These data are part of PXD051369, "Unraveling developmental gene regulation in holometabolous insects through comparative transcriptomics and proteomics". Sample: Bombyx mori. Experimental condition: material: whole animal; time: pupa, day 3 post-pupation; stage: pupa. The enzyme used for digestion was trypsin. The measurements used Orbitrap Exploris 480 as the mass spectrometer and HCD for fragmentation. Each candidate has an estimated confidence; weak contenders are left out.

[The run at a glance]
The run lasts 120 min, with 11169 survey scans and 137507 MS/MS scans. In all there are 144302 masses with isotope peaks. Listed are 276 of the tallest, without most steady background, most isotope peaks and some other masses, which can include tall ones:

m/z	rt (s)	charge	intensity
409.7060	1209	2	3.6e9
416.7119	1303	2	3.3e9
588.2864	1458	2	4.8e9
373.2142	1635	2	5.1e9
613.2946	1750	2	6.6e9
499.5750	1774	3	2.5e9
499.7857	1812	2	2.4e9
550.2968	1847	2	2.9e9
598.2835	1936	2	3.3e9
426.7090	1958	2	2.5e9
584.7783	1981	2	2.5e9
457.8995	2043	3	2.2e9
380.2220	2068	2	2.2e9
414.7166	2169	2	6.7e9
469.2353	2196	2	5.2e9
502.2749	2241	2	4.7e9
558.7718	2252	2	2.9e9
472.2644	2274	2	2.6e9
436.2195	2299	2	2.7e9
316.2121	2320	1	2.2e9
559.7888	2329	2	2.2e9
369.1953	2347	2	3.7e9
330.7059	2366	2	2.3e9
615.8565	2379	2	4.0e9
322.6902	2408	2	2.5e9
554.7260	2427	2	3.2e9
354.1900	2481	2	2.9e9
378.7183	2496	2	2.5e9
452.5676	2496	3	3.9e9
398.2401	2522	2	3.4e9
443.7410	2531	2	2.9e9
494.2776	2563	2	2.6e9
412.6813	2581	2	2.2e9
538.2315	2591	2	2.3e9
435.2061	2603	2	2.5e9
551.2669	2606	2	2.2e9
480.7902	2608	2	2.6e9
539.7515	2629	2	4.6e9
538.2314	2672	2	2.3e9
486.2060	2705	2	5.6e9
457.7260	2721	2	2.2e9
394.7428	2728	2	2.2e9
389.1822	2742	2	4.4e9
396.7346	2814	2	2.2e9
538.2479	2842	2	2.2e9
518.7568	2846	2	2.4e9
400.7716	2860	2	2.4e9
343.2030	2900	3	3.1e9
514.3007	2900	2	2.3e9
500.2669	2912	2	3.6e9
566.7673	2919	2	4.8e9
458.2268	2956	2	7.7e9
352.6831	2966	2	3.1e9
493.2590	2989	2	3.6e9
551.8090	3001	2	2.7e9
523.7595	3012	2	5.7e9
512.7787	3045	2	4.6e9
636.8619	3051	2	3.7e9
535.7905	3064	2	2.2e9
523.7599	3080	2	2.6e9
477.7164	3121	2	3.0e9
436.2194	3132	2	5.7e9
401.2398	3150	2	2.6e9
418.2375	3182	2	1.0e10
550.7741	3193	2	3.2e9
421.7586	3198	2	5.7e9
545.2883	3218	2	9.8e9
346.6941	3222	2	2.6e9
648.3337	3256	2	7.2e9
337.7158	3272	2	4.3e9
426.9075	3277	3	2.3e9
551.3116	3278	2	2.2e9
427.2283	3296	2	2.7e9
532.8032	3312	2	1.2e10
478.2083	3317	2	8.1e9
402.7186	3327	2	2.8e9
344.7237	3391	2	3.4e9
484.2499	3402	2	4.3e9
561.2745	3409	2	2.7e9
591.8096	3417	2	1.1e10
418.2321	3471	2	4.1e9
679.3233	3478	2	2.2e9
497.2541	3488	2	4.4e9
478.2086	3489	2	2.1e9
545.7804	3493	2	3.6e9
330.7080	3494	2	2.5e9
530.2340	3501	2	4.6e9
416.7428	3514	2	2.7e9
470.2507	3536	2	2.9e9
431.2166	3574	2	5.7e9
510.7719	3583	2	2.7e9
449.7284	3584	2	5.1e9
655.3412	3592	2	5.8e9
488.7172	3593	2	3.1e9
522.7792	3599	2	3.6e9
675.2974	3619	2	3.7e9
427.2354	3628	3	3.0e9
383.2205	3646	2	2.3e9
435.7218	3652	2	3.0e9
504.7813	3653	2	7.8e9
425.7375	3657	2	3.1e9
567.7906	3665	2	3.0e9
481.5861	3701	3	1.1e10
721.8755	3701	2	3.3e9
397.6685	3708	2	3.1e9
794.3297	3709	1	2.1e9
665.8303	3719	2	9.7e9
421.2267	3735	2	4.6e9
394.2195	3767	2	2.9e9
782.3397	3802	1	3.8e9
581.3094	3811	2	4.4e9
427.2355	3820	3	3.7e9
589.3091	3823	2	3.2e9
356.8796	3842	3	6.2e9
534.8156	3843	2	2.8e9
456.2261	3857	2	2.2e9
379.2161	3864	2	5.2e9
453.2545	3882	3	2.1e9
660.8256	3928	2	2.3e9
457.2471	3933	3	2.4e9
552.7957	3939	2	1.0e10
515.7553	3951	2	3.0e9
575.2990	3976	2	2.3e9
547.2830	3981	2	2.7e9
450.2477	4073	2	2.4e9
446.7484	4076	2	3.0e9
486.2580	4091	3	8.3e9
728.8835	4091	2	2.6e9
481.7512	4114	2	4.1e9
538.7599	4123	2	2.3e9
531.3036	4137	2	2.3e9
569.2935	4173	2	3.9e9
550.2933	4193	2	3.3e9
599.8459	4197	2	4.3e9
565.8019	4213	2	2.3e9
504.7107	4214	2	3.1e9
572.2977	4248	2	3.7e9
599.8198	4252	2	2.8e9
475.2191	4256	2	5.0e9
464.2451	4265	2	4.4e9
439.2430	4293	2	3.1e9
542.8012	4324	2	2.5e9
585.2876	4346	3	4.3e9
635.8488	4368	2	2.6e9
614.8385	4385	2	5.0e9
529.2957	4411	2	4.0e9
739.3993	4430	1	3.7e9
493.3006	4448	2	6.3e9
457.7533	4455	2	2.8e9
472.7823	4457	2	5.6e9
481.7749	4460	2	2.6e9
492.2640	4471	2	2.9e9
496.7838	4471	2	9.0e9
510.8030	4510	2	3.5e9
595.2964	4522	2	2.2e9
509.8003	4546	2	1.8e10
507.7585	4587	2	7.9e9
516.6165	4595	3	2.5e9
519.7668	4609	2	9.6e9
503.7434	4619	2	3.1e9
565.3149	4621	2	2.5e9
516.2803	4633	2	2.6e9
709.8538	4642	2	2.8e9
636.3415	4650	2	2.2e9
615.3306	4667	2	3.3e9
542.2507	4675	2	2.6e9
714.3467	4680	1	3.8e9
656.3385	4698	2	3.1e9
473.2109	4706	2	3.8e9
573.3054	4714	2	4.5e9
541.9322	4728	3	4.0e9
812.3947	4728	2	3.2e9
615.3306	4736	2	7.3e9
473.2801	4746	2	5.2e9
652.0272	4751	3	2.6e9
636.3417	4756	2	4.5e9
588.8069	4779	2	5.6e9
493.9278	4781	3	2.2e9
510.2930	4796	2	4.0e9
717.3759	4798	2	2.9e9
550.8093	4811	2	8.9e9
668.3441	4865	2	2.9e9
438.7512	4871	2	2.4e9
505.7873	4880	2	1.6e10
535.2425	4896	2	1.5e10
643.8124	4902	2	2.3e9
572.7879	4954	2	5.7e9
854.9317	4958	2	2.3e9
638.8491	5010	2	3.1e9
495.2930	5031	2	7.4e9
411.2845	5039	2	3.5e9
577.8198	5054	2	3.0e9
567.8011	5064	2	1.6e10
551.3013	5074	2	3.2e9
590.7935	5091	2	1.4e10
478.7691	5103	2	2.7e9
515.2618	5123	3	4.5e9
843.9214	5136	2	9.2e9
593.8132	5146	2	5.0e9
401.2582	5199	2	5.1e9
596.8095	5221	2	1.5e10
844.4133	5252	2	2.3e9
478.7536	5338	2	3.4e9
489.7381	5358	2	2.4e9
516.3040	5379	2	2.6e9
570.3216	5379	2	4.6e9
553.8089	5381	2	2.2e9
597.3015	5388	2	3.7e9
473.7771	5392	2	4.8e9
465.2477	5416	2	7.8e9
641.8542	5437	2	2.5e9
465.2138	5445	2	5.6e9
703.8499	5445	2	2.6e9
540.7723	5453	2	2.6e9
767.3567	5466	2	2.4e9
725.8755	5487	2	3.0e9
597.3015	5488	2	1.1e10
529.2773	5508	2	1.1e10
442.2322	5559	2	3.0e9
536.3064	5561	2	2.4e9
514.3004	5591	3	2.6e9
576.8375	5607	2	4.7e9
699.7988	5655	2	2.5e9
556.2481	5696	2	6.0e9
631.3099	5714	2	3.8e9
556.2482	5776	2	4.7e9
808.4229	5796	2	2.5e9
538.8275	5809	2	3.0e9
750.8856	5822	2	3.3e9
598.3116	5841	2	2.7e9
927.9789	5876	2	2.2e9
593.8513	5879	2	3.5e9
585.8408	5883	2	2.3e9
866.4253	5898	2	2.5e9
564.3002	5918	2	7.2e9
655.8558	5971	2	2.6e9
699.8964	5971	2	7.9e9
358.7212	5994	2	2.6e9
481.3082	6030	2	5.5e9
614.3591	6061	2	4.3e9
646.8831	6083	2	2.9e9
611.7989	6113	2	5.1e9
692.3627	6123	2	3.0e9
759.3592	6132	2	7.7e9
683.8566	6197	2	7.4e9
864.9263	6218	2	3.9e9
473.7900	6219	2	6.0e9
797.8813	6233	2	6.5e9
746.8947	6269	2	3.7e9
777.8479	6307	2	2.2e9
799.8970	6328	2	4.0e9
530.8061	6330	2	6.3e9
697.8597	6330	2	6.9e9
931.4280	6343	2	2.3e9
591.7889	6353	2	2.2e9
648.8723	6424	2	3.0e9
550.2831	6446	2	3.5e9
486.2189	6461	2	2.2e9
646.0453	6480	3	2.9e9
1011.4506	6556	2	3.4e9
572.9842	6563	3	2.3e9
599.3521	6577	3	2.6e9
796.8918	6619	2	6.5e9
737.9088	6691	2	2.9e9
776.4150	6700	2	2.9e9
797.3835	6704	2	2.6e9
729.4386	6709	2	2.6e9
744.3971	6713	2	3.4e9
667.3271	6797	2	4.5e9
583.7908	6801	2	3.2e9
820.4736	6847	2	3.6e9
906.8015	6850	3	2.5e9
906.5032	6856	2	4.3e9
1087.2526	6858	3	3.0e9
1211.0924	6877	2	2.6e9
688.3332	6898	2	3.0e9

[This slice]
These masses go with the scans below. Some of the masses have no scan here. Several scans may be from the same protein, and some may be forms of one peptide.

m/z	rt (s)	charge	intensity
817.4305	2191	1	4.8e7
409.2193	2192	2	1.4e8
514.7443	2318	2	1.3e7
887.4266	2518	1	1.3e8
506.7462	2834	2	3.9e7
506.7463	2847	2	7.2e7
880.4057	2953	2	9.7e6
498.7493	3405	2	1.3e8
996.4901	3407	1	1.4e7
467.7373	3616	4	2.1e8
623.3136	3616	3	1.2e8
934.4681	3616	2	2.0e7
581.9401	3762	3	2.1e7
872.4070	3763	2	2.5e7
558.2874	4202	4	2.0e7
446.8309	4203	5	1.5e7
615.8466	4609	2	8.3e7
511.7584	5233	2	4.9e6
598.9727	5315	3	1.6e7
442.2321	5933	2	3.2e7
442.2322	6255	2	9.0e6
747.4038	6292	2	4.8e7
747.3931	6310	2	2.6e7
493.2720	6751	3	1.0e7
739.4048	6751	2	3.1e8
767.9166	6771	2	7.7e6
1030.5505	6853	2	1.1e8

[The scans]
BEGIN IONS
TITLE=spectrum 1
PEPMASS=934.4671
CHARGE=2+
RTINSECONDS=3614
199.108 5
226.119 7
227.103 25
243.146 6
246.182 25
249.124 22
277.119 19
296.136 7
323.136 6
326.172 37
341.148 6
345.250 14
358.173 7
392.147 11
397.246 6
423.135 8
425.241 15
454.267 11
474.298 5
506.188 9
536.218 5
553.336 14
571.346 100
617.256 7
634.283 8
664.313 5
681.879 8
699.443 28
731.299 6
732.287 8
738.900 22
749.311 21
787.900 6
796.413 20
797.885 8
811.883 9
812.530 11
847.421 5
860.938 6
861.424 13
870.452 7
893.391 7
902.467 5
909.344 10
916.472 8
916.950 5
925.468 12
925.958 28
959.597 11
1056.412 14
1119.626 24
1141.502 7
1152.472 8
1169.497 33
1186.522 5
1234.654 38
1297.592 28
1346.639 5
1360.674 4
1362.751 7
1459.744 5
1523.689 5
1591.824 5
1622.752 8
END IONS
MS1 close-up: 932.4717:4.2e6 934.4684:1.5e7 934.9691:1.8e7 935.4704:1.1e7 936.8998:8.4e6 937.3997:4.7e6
What it could be:
- FEDNKDC[Carbamidomethyl]FLKPEVVK: near certain
Source protein: Uncharacterized protein (A0A8R2AQY1)
Peak labels: {"y2": 246.182, "y3": 345.250, "y4": 474.298, "y5": 571.346, "y6": 699.443, "y7": 812.530, "y8": 959.597, "y9": 1119.626, "y10": 1234.654, "y11": 1362.751, "y11^2": 681.879, "y12^2": 738.900, "y13": 1591.824, "y13^2": 796.413, "y14^2": 860.938, "b2": 277.119, "b3": 392.147, "b4": 506.188, "b5": 634.283, "b6": 749.311, "b7": 909.344, "b8": 1056.412, "b9": 1169.497, "b10": 1297.592, "b12": 1523.689, "b13": 1622.752, "b13^2": 811.883, "b14^2": 861.424, "y5-H2O": 553.336, "y13-NH3^2": 787.900, "b5-NH3": 617.256, "b6-H2O": 731.299, "b6-NH3": 732.287, "b9-NH3": 1152.472, "a2": 249.124, "a9": 1141.502, "p-H2O^2": 925.468, "p-NH3^2": 925.958, "int(PE-CO)": 199.108, "int(PE)": 227.103, "int(NK)": 243.146, "int(PEV)": 326.172, "int(DNK)": 358.173, "int(DC[Carbamidomethyl]F)": 423.135, "int(PEVV)": 425.241, "int(KPEV)": 454.267, "int(DC[Carbamidomethyl]FL)": 536.218}

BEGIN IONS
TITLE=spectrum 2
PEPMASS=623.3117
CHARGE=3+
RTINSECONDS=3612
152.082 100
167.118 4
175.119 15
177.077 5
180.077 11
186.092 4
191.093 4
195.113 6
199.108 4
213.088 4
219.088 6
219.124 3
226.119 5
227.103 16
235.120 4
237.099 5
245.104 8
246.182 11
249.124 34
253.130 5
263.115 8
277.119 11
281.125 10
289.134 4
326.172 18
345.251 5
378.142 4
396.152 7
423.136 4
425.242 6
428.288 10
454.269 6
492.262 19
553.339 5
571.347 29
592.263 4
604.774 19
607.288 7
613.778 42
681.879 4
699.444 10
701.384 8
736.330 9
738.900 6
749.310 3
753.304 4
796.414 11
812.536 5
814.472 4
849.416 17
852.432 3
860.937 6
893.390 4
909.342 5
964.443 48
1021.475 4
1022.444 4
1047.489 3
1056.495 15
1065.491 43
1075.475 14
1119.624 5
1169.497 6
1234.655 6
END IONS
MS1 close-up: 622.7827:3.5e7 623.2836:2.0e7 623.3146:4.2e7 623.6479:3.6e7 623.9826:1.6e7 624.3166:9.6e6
The same neutral mass as scan 1, at another charge and at about the same time. Recurring here: scan 1's y5, y6, y9, y10, y11^2, y12^2, y13^2 and y14^2.
What it could be:
- FEDNKDC[Carbamidomethyl]FLKPEVVK: near certain
Source protein: Uncharacterized protein (A0A8R2AQY1)
Peak labels: {"y2": 246.182, "y3": 345.251, "y5": 571.347, "y6": 699.444, "y9": 1119.624, "y10": 1234.655, "y11^2": 681.879, "y12^2": 738.900, "y13^2": 796.414, "y14^2": 860.937, "b2": 277.119, "b6": 749.310, "b7": 909.342, "b9": 1169.497, "y5-H2O": 553.339, "a2": 249.124, "int(PEV)": 326.172, "int(DC[Carbamidomethyl]F)": 423.136, "int(PEVV)": 425.242, "int(KPEV)": 454.269}

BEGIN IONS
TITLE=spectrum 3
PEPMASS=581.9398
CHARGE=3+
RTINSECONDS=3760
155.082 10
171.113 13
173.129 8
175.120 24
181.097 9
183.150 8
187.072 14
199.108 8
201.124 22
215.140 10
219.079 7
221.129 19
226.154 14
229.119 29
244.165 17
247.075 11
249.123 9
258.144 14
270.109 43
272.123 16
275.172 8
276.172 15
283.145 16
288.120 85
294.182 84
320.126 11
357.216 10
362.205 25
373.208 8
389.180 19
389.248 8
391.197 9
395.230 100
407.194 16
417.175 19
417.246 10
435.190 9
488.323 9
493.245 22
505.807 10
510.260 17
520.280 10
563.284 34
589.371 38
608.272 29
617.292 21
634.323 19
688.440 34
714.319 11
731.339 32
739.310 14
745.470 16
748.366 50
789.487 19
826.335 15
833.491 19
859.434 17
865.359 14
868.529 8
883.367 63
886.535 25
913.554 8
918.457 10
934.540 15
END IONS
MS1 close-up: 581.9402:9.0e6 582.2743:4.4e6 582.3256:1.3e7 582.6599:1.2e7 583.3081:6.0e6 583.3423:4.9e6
What it could be:
- KLDYNNLGSMDMSQK: near certain
Source protein: Uncharacterized protein (A0A8R2AQY1)
Peak labels: {"y2": 275.172, "y3": 362.205, "y4": 493.245, "y5": 608.272, "y6": 739.310, "y7": 826.335, "y8": 883.367, "b3": 357.216, "b4": 520.280, "b5": 634.323, "b6": 748.366, "b8": 918.457, "y2-NH3": 258.144, "y8-H2O": 865.359, "b5-NH3": 617.292, "b6-NH3": 731.339}

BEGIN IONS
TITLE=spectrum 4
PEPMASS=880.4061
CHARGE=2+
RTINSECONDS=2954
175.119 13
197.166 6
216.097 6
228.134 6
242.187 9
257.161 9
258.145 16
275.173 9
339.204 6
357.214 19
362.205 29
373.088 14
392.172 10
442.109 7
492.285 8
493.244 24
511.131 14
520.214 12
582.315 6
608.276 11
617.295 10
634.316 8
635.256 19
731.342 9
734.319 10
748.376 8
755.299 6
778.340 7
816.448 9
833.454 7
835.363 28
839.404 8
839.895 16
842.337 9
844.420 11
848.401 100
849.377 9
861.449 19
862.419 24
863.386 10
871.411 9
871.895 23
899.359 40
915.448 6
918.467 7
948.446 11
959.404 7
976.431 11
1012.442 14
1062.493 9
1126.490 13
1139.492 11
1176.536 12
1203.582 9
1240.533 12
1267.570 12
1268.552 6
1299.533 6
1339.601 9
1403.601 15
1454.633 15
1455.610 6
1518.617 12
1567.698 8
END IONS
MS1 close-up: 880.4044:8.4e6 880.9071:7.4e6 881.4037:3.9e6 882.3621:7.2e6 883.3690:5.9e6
Relative to scan 3, the neutral mass is about 16.00 Da heavier. The peaks in common include that scan's b3, b5, b6, b8, y2, y3, y4 and y5. Shifted by that mass: that scan's y6 to 755.299, y7 to 842.337, y8 to 899.359.
What it could be:
- KLDYNNLGSM[Oxidation]DMSQK: near certain
Source protein: Uncharacterized protein (A0A8R2AQY1)
Peak labels: {"y2": 275.173, "y3": 362.205, "y4": 493.244, "y5": 608.276, "y6": 755.299, "y7": 842.337, "y8": 899.359, "y9": 1012.442, "y10": 1126.490, "y11": 1240.533, "y12": 1403.601, "y13": 1518.617, "b2": 242.187, "b3": 357.214, "b5": 634.316, "b6": 748.376, "b7": 861.449, "b8": 918.467, "b11": 1267.570, "y2-H2O": 257.161, "y2-NH3": 258.145, "y7-CH4SO": 778.340, "y8-CH4SO": 835.363, "y9-CH4SO": 948.446, "y10-CH4SO": 1062.493, "y11-CH4SO": 1176.536, "y12-CH4SO": 1339.601, "y13-CH4SO": 1454.633, "b3-H2O": 339.204, "b5-NH3": 617.295, "b6-NH3": 731.342, "b7-NH3": 844.420, "b13-H2O^2": 734.319, "a7": 833.454, "p-CH4SO^2": 848.401, "p-H2O^2": 871.411, "p-NH3^2": 871.895, "int(SQ)": 216.097, "int(NL)": 228.134}

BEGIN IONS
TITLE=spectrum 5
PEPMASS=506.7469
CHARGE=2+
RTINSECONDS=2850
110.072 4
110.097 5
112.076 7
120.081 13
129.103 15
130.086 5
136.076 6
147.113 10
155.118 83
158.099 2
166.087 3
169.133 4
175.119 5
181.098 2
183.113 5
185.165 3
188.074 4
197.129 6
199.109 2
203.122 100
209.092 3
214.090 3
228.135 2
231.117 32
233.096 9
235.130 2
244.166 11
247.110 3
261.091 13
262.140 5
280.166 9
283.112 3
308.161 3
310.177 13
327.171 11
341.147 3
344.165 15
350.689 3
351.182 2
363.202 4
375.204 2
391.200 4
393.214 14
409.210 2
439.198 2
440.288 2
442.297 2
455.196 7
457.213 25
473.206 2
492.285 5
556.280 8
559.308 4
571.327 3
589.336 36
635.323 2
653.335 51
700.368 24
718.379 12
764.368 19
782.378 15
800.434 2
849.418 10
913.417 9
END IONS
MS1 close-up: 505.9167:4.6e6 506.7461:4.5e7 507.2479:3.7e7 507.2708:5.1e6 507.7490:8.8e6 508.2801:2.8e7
What it could be:
- VMEPVM[Oxidation]YK: near certain
Source protein: Uncharacterized protein (A0A8R2AQY1)
Peak labels: {"y1": 147.113, "y2": 310.177, "y5": 653.335, "y5^2": 327.171, "y6": 782.378, "y7": 913.417, "b2": 231.117, "b4": 457.213, "b5": 556.280, "y1-H2O": 129.103, "y1-NH3": 130.086, "y3-CH4SO": 393.214, "y4-CH4SO": 492.285, "y5-CH4SO": 589.336, "y6-CH4SO": 718.379, "y6-H2O": 764.368, "y7-CH4SO": 849.418, "b4-H2O": 439.198, "a2": 203.122, "int(PV-CO)": 169.133, "int(PV)": 197.129, "int(ME-CO)": 233.096, "int(VM[Oxidation])": 247.110, "int(ME)": 261.091, "int(PVM[Oxidation])": 344.165, "int(EPVM[Oxidation])": 473.206, "Imm-Y": 136.076}

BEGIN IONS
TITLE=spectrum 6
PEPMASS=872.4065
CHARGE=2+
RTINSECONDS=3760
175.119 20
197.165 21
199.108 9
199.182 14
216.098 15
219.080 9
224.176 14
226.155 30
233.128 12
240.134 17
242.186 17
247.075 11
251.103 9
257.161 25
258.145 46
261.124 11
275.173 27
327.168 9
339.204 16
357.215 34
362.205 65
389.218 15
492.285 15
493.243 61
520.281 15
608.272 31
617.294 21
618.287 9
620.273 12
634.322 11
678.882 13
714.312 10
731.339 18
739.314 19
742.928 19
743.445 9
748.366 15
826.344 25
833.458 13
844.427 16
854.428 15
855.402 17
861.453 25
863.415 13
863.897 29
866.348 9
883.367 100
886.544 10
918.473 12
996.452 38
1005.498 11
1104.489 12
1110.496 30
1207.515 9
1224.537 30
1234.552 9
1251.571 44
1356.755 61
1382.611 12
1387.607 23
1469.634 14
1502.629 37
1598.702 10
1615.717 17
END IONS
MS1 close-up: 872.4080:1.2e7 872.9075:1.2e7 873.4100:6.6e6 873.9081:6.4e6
Same neutral mass as scan 3, in a different charge state and at about the same time. The peaks in common include that scan's b8, y2, y3, y4, y5, y6, y7 and y8.
What it could be:
- KLDYNNLGSMDMSQK: near certain
Source protein: Uncharacterized protein (A0A8R2AQY1)
Peak labels: {"y2": 275.173, "y3": 362.205, "y4": 493.243, "y5": 608.272, "y6": 739.314, "y7": 826.344, "y8": 883.367, "y9": 996.452, "y10": 1110.496, "y11": 1224.537, "y12": 1387.607, "y13": 1502.629, "y14": 1615.717, "b2": 242.186, "b3": 357.215, "b4": 520.281, "b5": 634.322, "b6": 748.366, "b7": 861.453, "b8": 918.473, "b9": 1005.498, "b11": 1251.571, "b12": 1382.611, "b13": 1469.634, "y2-H2O": 257.161, "y2-NH3": 258.145, "y8-NH3": 866.348, "y11-NH3": 1207.515, "y14-NH3": 1598.702, "b2-H2O": 224.176, "b3-H2O": 339.204, "b5-NH3": 617.294, "b6-NH3": 731.339, "b7-NH3": 844.427, "b11-NH3": 1234.552, "a4": 492.285, "a7": 833.458, "p-NH3^2": 863.897, "int(SQ)": 216.098, "int(SM)": 219.080, "int(MD)": 247.075}

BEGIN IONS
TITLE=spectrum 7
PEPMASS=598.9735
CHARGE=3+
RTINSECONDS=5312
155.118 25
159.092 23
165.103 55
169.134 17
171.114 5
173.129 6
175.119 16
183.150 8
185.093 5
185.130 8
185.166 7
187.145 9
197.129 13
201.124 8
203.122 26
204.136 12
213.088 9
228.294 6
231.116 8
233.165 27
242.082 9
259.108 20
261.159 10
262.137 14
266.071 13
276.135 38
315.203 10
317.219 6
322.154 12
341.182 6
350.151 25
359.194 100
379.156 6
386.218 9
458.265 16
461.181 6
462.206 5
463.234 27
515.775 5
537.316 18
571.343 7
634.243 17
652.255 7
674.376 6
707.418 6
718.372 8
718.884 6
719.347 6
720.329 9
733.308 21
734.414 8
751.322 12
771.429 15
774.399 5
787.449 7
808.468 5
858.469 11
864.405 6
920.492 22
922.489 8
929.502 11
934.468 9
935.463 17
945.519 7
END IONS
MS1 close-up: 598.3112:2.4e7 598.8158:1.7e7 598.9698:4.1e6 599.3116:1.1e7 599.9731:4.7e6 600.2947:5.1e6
What it could be:
- VMEPVMYKEIEEIGK: very likely
Source protein: Uncharacterized protein (A0A8R2AQY1)
Peak labels: {"y2": 204.136, "y3": 317.219, "y8": 945.519, "y12^2": 718.372, "b2": 231.116, "y13-NH3^2": 774.399, "a2": 203.122}

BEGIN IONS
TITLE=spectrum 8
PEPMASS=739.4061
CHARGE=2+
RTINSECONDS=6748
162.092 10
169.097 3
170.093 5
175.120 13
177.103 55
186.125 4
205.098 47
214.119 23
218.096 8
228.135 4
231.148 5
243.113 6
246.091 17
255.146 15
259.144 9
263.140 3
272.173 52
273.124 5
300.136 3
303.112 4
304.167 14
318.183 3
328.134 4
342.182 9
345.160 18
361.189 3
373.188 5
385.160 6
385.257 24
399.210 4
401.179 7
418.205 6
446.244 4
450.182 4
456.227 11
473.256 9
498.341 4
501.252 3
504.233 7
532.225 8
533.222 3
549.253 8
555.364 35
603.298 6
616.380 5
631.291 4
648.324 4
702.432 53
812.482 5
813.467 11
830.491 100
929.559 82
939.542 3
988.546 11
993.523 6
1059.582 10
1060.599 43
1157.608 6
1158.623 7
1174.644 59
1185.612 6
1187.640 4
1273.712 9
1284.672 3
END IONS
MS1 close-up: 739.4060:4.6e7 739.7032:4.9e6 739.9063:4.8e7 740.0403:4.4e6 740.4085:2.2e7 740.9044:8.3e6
What it could be:
- GFVNMVQFGLLPR: near certain
Source protein: Uncharacterized protein (A0A8R2AQY1)
Peak labels: {"y1": 175.120, "y2": 272.173, "y3": 385.257, "y4": 498.341, "y5": 555.364, "y6": 702.432, "y7": 830.491, "y8": 929.559, "y9": 1060.599, "y10": 1174.644, "y11": 1273.712, "b2": 205.098, "b3": 304.167, "b4": 418.205, "b5": 549.253, "b6": 648.324, "y2-NH3": 255.146, "y7-NH3": 813.467, "y10-NH3": 1157.608, "b4-NH3": 401.179, "b5-NH3": 532.225, "b6-NH3": 631.291, "a2": 177.103, "int(VN-CO)": 186.125, "int(VN)": 214.119, "int(NM-CO)": 218.096, "int(VQ)": 228.135, "int(NM)": 246.091, "int(FGL)": 318.183, "int(VNM)": 345.160, "int(FVN)": 361.189, "int(QFGL)": 446.244}

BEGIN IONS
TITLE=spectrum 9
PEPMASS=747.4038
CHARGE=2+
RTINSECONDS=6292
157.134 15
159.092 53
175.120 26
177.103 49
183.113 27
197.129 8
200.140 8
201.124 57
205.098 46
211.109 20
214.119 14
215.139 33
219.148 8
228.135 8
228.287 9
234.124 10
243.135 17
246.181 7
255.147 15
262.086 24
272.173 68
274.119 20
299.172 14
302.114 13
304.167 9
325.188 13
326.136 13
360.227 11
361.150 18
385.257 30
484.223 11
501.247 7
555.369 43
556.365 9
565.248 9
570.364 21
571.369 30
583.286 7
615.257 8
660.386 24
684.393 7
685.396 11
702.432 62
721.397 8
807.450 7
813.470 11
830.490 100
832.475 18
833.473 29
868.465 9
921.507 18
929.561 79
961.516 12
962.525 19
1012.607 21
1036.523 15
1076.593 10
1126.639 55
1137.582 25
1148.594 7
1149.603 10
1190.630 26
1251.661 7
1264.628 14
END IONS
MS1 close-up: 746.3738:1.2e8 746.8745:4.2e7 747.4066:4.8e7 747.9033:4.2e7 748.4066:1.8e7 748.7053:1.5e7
Against scan 8, this peptide measures about 16.00 Da heavier. Shared peaks include that scan's b3, y1, y2, y3, y5, y6, y7 and y8. Shifted by that mass: scan 8's b5 to 565.248, y9 to 1076.593, y10 to 1190.630.
What it could be:
- GFVNM[Oxidation]VQFGLLPR: near certain
Source protein: Uncharacterized protein (A0A8R2AQY1)
Peak labels: {"y1": 175.120, "y2": 272.173, "y3": 385.257, "y5": 555.369, "y6": 702.432, "y7": 830.490, "y8": 929.561, "y9": 1076.593, "y10": 1190.630, "b2": 205.098, "b3": 304.167, "b5": 565.248, "y2-NH3": 255.147, "y7-NH3": 813.470, "y10-CH4SO": 1126.639, "b5-CH4SO": 501.247, "a2": 177.103, "int(VQ-CO)": 200.140, "int(VN)": 214.119, "int(VQ)": 228.135, "int(NM[Oxidation])": 262.086}

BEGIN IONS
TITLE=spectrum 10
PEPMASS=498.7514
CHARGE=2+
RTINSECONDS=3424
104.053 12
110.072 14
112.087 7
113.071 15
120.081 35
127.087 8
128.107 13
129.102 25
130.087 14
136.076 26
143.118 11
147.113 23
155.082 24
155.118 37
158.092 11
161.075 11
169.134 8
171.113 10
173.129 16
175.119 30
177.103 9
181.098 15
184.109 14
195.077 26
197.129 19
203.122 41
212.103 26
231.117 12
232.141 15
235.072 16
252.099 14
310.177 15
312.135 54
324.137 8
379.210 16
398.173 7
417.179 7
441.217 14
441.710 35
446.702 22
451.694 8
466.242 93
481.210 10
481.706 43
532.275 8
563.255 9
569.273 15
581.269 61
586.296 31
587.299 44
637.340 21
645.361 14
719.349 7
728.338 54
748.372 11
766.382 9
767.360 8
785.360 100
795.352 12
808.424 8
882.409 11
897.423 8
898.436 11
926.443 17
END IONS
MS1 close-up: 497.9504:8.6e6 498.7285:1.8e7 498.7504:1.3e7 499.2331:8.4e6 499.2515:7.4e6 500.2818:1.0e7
Compared with scan 5, this peptide measures about 15.99 Da lighter. Shared peaks include that scan's b2, y1 and y2. Shifted by that mass: that scan's y5 to 637.340, y6 to 766.382, y7 to 897.423.
What it could be:
- VMEPVMYK: near certain
Source protein: Uncharacterized protein (A0A8R2AQY1)
Peak labels: {"y1": 147.113, "y2": 310.177, "y3": 441.217, "y5": 637.340, "y6": 766.382, "y7": 897.423, "b2": 231.117, "y1-H2O": 129.102, "y1-NH3": 130.087, "y6-H2O": 748.372, "a2": 203.122, "Imm-M": 104.053, "Imm-Y": 136.076}

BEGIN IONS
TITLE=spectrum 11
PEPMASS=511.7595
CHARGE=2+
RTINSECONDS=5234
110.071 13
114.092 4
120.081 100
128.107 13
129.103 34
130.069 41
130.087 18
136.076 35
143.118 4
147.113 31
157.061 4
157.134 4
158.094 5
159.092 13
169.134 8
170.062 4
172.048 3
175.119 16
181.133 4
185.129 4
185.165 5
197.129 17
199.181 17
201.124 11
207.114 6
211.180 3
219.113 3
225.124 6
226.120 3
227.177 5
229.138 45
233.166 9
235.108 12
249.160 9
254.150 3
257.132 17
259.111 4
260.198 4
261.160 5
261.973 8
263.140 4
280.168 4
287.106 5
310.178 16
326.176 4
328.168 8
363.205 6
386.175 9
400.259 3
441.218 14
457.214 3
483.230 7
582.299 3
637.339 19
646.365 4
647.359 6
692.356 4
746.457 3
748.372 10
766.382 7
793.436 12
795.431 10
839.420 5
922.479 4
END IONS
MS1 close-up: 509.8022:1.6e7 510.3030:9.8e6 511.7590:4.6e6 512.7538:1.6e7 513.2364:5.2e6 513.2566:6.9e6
Compared with scan 10, the neutral mass is about 26.02 Da heavier. The peaks in common include scan 10's y1, y2, y3, y5 and y6. Shifted by that mass: scan 10's b2 to 257.132.
What it could be:
- [Delta:H(2)C(2)]-VMEPVMYK: very likely
Source protein: Uncharacterized protein (A0A8R2AQY1)
Peak labels: {"y1": 147.113, "y2": 310.178, "y3": 441.218, "y5": 637.339, "y6": 766.382, "b2": 257.132, "b3": 386.175, "b4": 483.230, "b5": 582.299, "y1-H2O": 129.103, "y1-NH3": 130.087, "y6-H2O": 748.372, "a2": 229.138, "int(PVM)": 328.168, "int(MEPV)": 457.214, "Imm-Y": 136.076}

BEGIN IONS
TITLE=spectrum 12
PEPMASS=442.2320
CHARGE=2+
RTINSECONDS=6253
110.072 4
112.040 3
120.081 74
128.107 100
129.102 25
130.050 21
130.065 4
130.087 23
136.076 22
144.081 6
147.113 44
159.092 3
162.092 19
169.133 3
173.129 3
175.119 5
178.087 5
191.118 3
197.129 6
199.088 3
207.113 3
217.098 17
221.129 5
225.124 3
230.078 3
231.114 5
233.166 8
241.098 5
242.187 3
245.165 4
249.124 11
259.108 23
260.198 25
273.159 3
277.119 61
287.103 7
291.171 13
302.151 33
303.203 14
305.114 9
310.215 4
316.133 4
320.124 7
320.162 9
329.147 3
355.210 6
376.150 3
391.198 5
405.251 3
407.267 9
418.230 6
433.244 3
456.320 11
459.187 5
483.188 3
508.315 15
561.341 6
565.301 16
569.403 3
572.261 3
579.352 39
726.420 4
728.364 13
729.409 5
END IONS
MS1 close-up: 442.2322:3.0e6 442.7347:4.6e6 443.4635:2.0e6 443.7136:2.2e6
What it could be:
- [Acetyl]-DFATFIK: likely
Source protein: Uncharacterized protein (A0A8R2AQY1), if the peptide is right
Peak labels: {"y1": 147.113, "y2": 260.198, "y3": 407.267, "y4": 508.315, "y5": 579.352, "y6": 726.420, "b2": 305.114, "b3": 376.150, "y1-H2O": 129.102, "y1-NH3": 130.087, "y2-H2O": 242.187, "y5-H2O": 561.341, "b2-H2O": 287.103, "b4-H2O": 459.187, "a1": 130.050, "a2": 277.119, "int(TF-CO)": 221.129, "int(TF-H2O)": 231.114, "int(TF)": 249.124, "int(FAT-H2O)": 302.151, "int(FAT)": 320.162, "int(ATFI)": 433.244, "Imm-F": 120.081}

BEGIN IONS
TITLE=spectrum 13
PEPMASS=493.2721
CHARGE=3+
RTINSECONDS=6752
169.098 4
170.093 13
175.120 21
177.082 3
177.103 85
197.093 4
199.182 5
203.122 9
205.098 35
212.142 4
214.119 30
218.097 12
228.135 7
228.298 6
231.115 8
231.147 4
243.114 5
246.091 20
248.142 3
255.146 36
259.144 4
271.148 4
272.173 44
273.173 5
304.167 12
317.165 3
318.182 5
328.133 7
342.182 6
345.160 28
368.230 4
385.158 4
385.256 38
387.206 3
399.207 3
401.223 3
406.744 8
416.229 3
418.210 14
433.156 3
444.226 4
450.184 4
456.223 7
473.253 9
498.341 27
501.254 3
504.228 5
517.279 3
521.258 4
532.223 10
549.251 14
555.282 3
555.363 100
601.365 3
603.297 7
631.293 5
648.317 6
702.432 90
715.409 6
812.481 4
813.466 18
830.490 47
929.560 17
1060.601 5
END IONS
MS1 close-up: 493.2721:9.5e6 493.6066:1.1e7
The same neutral mass as scan 8, at another charge and at about the same time. Recurring here: scan 8's y2, y3, y4, y5, y6, y7, y8 and y9.
What it could be:
- GFVNMVQFGLLPR: near certain
Source protein: Uncharacterized protein (A0A8R2AQY1)
Peak labels: {"y1": 175.120, "y2": 272.173, "y3": 385.256, "y4": 498.341, "y5": 555.363, "y6": 702.432, "y7": 830.490, "y8": 929.560, "y9": 1060.601, "b2": 205.098, "b3": 304.167, "b4": 418.210, "b5": 549.251, "b6": 648.317, "y2-NH3": 255.146, "y3-NH3": 368.230, "y7-NH3": 813.466, "b5-NH3": 532.223, "b6-NH3": 631.293, "a2": 177.103, "a5": 521.258, "int(MV-CO)": 203.122, "int(VN)": 214.119, "int(NM-CO)": 218.097, "int(VQ)": 228.135, "int(MV)": 231.115, "int(NM)": 246.091, "int(FGL)": 318.182, "int(VNM)": 345.160, "int(VNMV)": 444.226}

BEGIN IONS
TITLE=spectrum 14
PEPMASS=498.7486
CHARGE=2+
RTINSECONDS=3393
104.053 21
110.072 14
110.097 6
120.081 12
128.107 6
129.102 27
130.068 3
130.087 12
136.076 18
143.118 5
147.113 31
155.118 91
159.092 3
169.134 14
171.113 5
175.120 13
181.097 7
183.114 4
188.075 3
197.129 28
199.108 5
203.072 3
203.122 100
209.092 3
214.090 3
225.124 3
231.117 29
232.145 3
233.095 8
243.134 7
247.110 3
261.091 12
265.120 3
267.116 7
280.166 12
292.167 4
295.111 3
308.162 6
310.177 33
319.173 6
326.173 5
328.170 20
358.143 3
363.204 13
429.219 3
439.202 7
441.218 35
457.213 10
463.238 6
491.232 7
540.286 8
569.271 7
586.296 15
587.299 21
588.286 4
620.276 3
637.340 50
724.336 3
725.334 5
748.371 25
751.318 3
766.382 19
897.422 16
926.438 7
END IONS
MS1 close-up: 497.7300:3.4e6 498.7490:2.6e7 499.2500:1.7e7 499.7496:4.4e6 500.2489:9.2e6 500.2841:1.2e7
Same precursor as scan 10. Shared peaks include that scan's b2, y1, y2, y3, y5, y6 and y7.
What it could be:
- VMEPVMYK: near certain
Source protein: Uncharacterized protein (A0A8R2AQY1)
Peak labels: {"y1": 147.113, "y2": 310.177, "y3": 441.218, "y4": 540.286, "y5": 637.340, "y5^2": 319.173, "y6": 766.382, "y7": 897.422, "b2": 231.117, "b4": 457.213, "y1-H2O": 129.102, "y1-NH3": 130.087, "y2-H2O": 292.167, "y6-H2O": 748.371, "b4-H2O": 439.202, "a2": 203.122, "a4": 429.219, "int(PV-CO)": 169.134, "int(PV)": 197.129, "int(ME-CO)": 233.095, "int(ME)": 261.091, "int(MY-CO)": 267.116, "int(MY)": 295.111, "int(EPV-H2O)": 308.162, "int(EPV)": 326.173, "int(PVM)": 328.170, "int(MEP)": 358.143, "int(PVMY)": 491.232, "Imm-M": 104.053, "Imm-Y": 136.076}

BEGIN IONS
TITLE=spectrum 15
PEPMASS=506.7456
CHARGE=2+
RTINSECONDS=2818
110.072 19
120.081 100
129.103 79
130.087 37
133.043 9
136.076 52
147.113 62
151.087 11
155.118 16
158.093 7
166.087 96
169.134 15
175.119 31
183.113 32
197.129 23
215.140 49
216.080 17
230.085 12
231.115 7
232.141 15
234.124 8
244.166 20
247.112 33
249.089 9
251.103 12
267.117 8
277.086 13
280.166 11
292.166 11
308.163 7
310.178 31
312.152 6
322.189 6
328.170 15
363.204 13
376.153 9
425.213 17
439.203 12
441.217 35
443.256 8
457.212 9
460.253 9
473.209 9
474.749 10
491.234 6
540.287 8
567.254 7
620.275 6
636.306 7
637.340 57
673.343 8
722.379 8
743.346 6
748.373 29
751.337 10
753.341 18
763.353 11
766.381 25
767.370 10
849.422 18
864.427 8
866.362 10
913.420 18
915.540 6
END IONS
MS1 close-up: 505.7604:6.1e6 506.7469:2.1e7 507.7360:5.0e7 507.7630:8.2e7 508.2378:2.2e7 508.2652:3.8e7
The same precursor as scan 5. A modification may sit on another residue here, which would move the fragments between the two sites. Recurring here: scan 5's y1, y2 and y7.
What it could be:
- VM[Oxidation]EPVMYK: near certain
Source protein: Uncharacterized protein (A0A8R2AQY1)
Peak labels: {"y1": 147.113, "y2": 310.178, "y3": 441.217, "y4": 540.287, "y5": 637.340, "y6": 766.381, "y7": 913.420, "y7^2": 457.212, "b2": 247.112, "b3": 376.153, "b4": 473.209, "y1-H2O": 129.103, "y1-NH3": 130.087, "y2-H2O": 292.166, "y6-H2O": 748.373, "y7-CH4SO": 849.422, "y7-CH4SO^2": 425.213, "b2-CH4SO": 183.113, "p-CH4SO^2": 474.749, "int(PVM)": 328.170, "int(PVMY)": 491.234, "Imm-Y": 136.076}

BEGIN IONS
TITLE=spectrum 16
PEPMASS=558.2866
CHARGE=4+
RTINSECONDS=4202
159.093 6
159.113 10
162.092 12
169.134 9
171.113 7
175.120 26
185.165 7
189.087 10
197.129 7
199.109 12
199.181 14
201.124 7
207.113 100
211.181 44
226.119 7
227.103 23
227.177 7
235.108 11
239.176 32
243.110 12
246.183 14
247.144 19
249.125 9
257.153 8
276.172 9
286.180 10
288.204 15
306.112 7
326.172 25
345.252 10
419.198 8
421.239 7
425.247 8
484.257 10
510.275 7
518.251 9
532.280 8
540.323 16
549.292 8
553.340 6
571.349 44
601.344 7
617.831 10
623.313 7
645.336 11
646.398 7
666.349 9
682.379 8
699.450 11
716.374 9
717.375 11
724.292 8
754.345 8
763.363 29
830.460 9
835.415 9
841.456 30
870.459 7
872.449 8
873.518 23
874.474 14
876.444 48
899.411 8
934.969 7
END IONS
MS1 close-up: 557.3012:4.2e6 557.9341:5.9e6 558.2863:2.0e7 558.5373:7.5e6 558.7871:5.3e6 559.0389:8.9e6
Against scan 1, this peptide measures about 362.20 Da heavier. The peaks in common include scan 1's y2, y3, y5 and y6. Shifted by that mass: scan 1's b3 to 754.345 (b6 here).
What it could be:
- SFKFEDNKDC[Carbamidomethyl]FLKPEVVK: near certain
Source protein: Uncharacterized protein (A0A8R2AQY1)
Peak labels: {"y2": 246.183, "y3": 345.252, "y5": 571.349, "y5^2": 286.180, "y6": 699.450, "y10^2": 617.831, "y15^3": 623.313, "b2": 235.108, "b4": 510.275, "b6": 754.345, "y5-H2O": 553.340, "a2": 207.113, "int(PEV)": 326.172, "int(C[Carbamidomethyl]FLK)": 549.292}

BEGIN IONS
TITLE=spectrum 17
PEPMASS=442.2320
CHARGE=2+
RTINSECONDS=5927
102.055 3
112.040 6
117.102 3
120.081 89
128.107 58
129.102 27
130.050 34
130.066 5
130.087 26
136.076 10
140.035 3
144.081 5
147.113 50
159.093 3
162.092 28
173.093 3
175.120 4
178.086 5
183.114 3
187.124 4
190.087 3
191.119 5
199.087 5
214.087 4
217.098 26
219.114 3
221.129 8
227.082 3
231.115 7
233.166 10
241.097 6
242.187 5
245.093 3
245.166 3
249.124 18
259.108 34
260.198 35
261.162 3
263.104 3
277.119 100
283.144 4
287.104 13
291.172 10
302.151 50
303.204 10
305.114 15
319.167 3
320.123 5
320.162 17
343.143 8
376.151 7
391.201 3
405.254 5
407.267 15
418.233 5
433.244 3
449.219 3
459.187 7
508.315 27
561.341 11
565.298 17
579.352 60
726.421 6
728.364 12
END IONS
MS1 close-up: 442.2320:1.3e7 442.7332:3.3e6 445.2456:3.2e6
What it could be:
- [Acetyl]-DFATFIK: likely
Source protein: Uncharacterized protein (A0A8R2AQY1), if the peptide is right
Peak labels: {"y1": 147.113, "y2": 260.198, "y3": 407.267, "y4": 508.315, "y5": 579.352, "y6": 726.421, "b2": 305.114, "b3": 376.151, "y1-H2O": 129.102, "y1-NH3": 130.087, "y2-H2O": 242.187, "y5-H2O": 561.341, "b2-H2O": 287.104, "b4-H2O": 459.187, "a1": 130.050, "a2": 277.119, "int(AT)": 173.093, "int(FA-CO)": 191.119, "int(FA)": 219.114, "int(TF-CO)": 221.129, "int(TF-H2O)": 231.115, "int(FI-CO)": 233.166, "int(TF)": 249.124, "int(FI)": 261.162, "int(FAT-H2O)": 302.151, "int(FAT)": 320.162, "int(ATFI)": 433.244, "Imm-F": 120.081}

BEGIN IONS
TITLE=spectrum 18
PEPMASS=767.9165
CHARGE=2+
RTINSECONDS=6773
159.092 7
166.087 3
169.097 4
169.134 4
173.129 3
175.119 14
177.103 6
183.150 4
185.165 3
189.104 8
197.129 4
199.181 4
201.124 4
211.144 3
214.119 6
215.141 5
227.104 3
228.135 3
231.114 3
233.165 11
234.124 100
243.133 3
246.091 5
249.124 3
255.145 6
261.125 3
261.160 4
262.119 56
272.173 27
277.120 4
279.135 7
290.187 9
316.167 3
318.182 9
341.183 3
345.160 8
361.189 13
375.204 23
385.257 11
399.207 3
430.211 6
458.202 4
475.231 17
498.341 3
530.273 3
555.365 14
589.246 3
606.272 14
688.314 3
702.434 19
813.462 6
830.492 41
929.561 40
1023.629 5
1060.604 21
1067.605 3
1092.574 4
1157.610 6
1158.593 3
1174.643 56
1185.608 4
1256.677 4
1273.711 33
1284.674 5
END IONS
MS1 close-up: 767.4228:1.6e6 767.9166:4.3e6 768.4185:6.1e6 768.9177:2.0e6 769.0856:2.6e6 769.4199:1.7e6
Relative to scan 8, this peptide measures about 57.02 Da heavier. Recurring here: scan 8's y4, y5, y6, y7, y8, y9, y10 and y11. Moved by the same mass: scan 8's b2 to 262.119, b3 to 361.189, b4 to 475.231, b5 to 606.272.
What it could be:
- [Carbamidomethyl]-GFVNMVQFGLLPR: toss-up
Source protein: Uncharacterized protein (A0A8R2AQY1), if the peptide is right
Peak labels: {"y1": 175.119, "y2": 272.173, "y3": 385.257, "y4": 498.341, "y5": 555.365, "y6": 702.434, "y7": 830.492, "y8": 929.561, "y9": 1060.604, "y10": 1174.643, "y11": 1273.711, "b2": 262.119, "b3": 361.189, "b4": 475.231, "b5": 606.272, "y2-NH3": 255.145, "y7-NH3": 813.462, "y10-NH3": 1157.610, "y11-NH3": 1256.677, "b4-NH3": 458.202, "b5-NH3": 589.246, "b6-NH3": 688.314, "a2": 234.124, "int(LP-CO)": 183.150, "int(LP)": 211.144, "int(VN)": 214.119, "int(VQ)": 228.135, "int(NM)": 246.091, "int(FGL)": 318.182, "int(VNM)": 345.160, "int(VQF)": 375.204}

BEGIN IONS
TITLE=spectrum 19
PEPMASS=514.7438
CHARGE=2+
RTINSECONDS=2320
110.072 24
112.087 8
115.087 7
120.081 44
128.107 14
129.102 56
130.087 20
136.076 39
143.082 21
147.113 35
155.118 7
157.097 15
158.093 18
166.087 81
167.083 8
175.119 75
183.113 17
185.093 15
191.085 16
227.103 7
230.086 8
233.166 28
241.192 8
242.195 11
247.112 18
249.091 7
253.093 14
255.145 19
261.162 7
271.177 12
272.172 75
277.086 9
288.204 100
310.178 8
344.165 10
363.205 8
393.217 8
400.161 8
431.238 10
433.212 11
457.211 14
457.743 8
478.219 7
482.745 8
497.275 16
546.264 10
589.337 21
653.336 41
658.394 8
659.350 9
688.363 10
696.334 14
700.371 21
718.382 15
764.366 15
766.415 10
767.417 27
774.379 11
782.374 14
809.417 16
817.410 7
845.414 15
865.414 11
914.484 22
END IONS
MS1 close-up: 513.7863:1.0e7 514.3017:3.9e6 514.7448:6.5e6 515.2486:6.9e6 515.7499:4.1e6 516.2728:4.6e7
Against scan 5, the neutral mass is about 15.99 Da heavier. Recurring here: scan 5's y1, y2, y5 and y6. Moved by the same mass: that scan's b2 to 247.112.
What it could be:
- VM[Oxidation]EPVM[Oxidation]YK: near certain
Source protein: Uncharacterized protein (A0A8R2AQY1)
Peak labels: {"y1": 147.113, "y2": 310.178, "y3": 457.211, "y5": 653.336, "y6": 782.374, "b2": 247.112, "y1-H2O": 129.102, "y1-NH3": 130.087, "y3-CH4SO": 393.217, "y5-CH4SO": 589.337, "y6-CH4SO": 718.382, "y6-H2O": 764.366, "y7-CH4SO": 865.414, "b2-CH4SO": 183.113, "p-CH4SO^2": 482.745, "Imm-Y": 136.076}

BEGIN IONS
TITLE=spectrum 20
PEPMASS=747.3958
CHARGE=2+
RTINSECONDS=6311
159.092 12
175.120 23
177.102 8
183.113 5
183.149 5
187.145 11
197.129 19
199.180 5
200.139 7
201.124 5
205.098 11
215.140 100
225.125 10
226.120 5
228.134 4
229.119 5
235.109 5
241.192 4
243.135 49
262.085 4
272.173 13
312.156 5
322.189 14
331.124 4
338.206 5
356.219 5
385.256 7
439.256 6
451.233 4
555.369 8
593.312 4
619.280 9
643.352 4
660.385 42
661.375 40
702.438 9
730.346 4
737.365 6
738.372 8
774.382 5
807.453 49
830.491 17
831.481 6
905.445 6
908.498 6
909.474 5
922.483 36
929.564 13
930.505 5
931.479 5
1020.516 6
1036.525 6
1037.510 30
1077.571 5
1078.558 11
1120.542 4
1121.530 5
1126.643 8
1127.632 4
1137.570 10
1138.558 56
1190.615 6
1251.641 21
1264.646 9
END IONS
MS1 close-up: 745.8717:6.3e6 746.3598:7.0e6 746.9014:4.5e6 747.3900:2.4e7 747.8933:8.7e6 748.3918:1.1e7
The same precursor as scan 9 and at about the same time. The peaks in common include scan 9's b2, y1, y2, y3, y5, y6, y7 and y8.
What it could be:
- GFVNM[Oxidation]VQFGLLPR: very likely
Source protein: Uncharacterized protein (A0A8R2AQY1)
Peak labels: {"y1": 175.120, "y2": 272.173, "y3": 385.256, "y5": 555.369, "y6": 702.438, "y7": 830.491, "y8": 929.564, "b2": 205.098, "y10-CH4SO": 1126.643, "a2": 177.102}
Further peaks fit a co-eluting peptide: EIITDNFPIQFR/2 at m/z 746.89, with b2 243.135, y2 322.189, b3 356.219, y5 660.385, y6 807.453, y8 1036.525, y9 1137.570

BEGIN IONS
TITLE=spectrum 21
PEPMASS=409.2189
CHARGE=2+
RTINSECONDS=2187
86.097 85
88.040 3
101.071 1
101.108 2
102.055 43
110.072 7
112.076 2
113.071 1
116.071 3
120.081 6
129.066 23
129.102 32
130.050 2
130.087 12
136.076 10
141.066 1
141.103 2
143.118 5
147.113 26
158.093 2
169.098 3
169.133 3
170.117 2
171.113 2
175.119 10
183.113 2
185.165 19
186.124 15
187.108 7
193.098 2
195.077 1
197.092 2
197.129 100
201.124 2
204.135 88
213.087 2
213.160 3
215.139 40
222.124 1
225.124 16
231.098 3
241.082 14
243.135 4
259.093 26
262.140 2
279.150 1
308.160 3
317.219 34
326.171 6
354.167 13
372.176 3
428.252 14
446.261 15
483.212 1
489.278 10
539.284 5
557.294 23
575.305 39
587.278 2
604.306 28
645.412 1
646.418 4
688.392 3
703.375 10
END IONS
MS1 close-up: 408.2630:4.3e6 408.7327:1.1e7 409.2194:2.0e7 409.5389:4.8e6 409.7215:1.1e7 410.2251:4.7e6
What it could be:
- EIEEIGK: near certain
Source protein: Uncharacterized protein (A0A8R2AQY1)
Peak labels: {"y1": 147.113, "y2": 204.135, "y3": 317.219, "y4": 446.261, "y5": 575.305, "y6": 688.392, "b2": 243.135, "b3": 372.176, "y1-H2O": 129.102, "y1-NH3": 130.087, "y2-H2O": 186.124, "y2-NH3": 187.108, "y4-H2O": 428.252, "y5-H2O": 557.294, "y5-H2O^2": 279.150, "b2-H2O": 225.124, "b3-H2O": 354.167, "b4-H2O": 483.212, "a1": 102.055, "a2": 215.139, "int(IG-CO)": 143.118, "int(IG)": 171.113, "int(EE-CO)": 231.098, "int(EE-H2O)": 241.082, "int(EE)": 259.093, "Imm-L/I": 86.097, "Imm-K": 101.108}

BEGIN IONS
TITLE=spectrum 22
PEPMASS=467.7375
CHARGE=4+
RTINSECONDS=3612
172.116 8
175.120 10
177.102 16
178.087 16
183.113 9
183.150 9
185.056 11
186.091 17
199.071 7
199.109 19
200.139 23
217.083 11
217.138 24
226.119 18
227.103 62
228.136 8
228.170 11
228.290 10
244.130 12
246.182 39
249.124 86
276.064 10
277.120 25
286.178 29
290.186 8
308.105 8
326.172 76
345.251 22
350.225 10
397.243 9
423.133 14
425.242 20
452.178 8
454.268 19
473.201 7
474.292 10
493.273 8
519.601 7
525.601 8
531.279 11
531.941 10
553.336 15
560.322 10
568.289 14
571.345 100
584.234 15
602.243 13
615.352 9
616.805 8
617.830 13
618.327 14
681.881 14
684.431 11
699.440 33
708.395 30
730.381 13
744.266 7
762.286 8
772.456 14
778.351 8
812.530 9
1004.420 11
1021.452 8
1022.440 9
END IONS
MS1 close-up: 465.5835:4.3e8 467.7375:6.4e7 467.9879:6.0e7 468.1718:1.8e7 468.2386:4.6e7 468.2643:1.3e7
The same neutral mass as scan 1, in a different charge state and at about the same time. The peaks in common include that scan's b2, y2, y3, y4, y5, y6, y7 and y11^2.
What it could be:
- FEDNKDC[Carbamidomethyl]FLKPEVVK: near certain
Source protein: Uncharacterized protein (A0A8R2AQY1)
Peak labels: {"y2": 246.182, "y3": 345.251, "y4": 474.292, "y5": 571.345, "y5^2": 286.178, "y6": 699.440, "y6^2": 350.225, "y7": 812.530, "y9^2": 560.322, "y10^2": 617.830, "y11^2": 681.881, "y13^3": 531.279, "b2": 277.120, "y2-H2O": 228.170, "y5-H2O": 553.336, "y12-NH3^2": 730.381, "a2": 249.124, "int(PEV)": 326.172, "int(DC[Carbamidomethyl]F)": 423.133, "int(PEVV)": 425.242, "int(KPEV)": 454.268, "int(DNKD)": 473.201, "y10^2+i": 618.327}

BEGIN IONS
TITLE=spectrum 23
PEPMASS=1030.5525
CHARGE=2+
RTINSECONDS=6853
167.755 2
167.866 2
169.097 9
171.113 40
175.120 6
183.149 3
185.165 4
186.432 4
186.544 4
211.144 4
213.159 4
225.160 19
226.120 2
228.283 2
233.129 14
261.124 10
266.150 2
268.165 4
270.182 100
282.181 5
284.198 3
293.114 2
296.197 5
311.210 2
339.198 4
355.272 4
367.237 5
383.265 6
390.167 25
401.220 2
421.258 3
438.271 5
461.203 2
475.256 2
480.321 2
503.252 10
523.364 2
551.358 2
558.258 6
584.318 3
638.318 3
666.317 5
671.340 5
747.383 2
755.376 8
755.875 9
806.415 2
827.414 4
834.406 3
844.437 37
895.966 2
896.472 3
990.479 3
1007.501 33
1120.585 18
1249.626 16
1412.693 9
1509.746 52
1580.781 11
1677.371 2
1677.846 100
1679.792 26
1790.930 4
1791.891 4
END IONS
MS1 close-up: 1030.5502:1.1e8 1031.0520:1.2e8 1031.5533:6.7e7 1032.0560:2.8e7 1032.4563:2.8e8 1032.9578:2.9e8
What it could be:
- GIVLPAPYEIYPYYFVR: near certain
Source protein: Uncharacterized protein (A0A8R2AQY1)
Peak labels: {"y1": 175.120, "y3": 421.258, "y4": 584.318, "y5": 747.383, "y6": 844.437, "y7": 1007.501, "y8": 1120.585, "y9": 1249.626, "y10": 1412.693, "y11": 1509.746, "y11^2": 755.376, "y12": 1580.781, "y13": 1677.846, "y14": 1790.930, "y14^2": 895.966, "b2": 171.113, "b3": 270.182, "b4": 383.265, "b5": 480.321, "b6": 551.358, "y6-NH3": 827.414, "y7-NH3": 990.479, "a4": 355.272, "a6": 523.364, "int(PA)": 169.097, "int(LP-CO)": 183.149, "int(IV-CO)": 185.165, "int(LP)": 211.144, "int(IV)": 213.159, "int(PY-CO)": 233.129, "int(PY)": 261.124, "int(PAP)": 266.150, "int(LPA)": 282.181, "int(YE)": 293.114, "int(PYE)": 390.167, "int(APYE)": 461.203, "int(PYEI)": 503.252, "int(PAPYE)": 558.258, "int(PYEIY)": 666.317, "int(PAPYEI)": 671.340, "y11^2+i": 755.875, "y14^2+i": 896.472}

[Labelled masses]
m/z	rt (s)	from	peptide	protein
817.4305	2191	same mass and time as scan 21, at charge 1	EIEEIGK	Uncharacterized protein (A0A8R2AQY1)
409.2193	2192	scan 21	EIEEIGK	Uncharacterized protein (A0A8R2AQY1)
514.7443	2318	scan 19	VM[Oxidation]EPVM[Oxidation]YK	Uncharacterized protein (A0A8R2AQY1)
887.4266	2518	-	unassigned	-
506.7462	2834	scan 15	VM[Oxidation]EPVMYK	Uncharacterized protein (A0A8R2AQY1)
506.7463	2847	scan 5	VMEPVM[Oxidation]YK	Uncharacterized protein (A0A8R2AQY1)
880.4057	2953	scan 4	KLDYNNLGSM[Oxidation]DMSQK	Uncharacterized protein (A0A8R2AQY1)
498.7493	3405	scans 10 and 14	VMEPVMYK	Uncharacterized protein (A0A8R2AQY1)
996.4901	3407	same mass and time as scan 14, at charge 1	VMEPVMYK	Uncharacterized protein (A0A8R2AQY1)
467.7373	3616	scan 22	FEDNKDC[Carbamidomethyl]FLKPEVVK	Uncharacterized protein (A0A8R2AQY1)
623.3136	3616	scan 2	FEDNKDC[Carbamidomethyl]FLKPEVVK	Uncharacterized protein (A0A8R2AQY1)
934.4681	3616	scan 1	FEDNKDC[Carbamidomethyl]FLKPEVVK	Uncharacterized protein (A0A8R2AQY1)
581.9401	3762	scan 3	KLDYNNLGSMDMSQK	Uncharacterized protein (A0A8R2AQY1)
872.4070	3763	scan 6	KLDYNNLGSMDMSQK	Uncharacterized protein (A0A8R2AQY1)
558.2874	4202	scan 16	SFKFEDNKDC[Carbamidomethyl]FLKPEVVK	Uncharacterized protein (A0A8R2AQY1)
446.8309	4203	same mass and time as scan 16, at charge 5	SFKFEDNKDC[Carbamidomethyl]FLKPEVVK	Uncharacterized protein (A0A8R2AQY1)
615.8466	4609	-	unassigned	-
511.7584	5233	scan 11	[Delta:H(2)C(2)]-VMEPVMYK	Uncharacterized protein (A0A8R2AQY1)
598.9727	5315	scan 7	VMEPVMYKEIEEIGK	Uncharacterized protein (A0A8R2AQY1)
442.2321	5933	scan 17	[Acetyl]-DFATFIK (uncertain)	Uncharacterized protein (A0A8R2AQY1), if the peptide is right
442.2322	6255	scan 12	[Acetyl]-DFATFIK (uncertain)	Uncharacterized protein (A0A8R2AQY1), if the peptide is right
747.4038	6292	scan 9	GFVNM[Oxidation]VQFGLLPR	Uncharacterized protein (A0A8R2AQY1)
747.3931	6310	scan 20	GFVNM[Oxidation]VQFGLLPR	Uncharacterized protein (A0A8R2AQY1)
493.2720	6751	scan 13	GFVNMVQFGLLPR	Uncharacterized protein (A0A8R2AQY1)
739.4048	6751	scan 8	GFVNMVQFGLLPR	Uncharacterized protein (A0A8R2AQY1)
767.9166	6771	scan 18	[Carbamidomethyl]-GFVNMVQFGLLPR (uncertain)	Uncharacterized protein (A0A8R2AQY1), if the peptide is right
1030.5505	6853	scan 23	GIVLPAPYEIYPYYFVR	Uncharacterized protein (A0A8R2AQY1)

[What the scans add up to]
- Scans 1, 2, 3, 4, 5, 6, 7, 8, 9, 10, 11, 13, 14, 15, 16, 19, 20, 21, 22 and 23: 8 peptides of Uncharacterized protein (A0A8R2AQY1). These scans cover residues 18-32, 43-88 and 151-167 of its 743 residues. Scans 12, 17 and 18 may belong here too.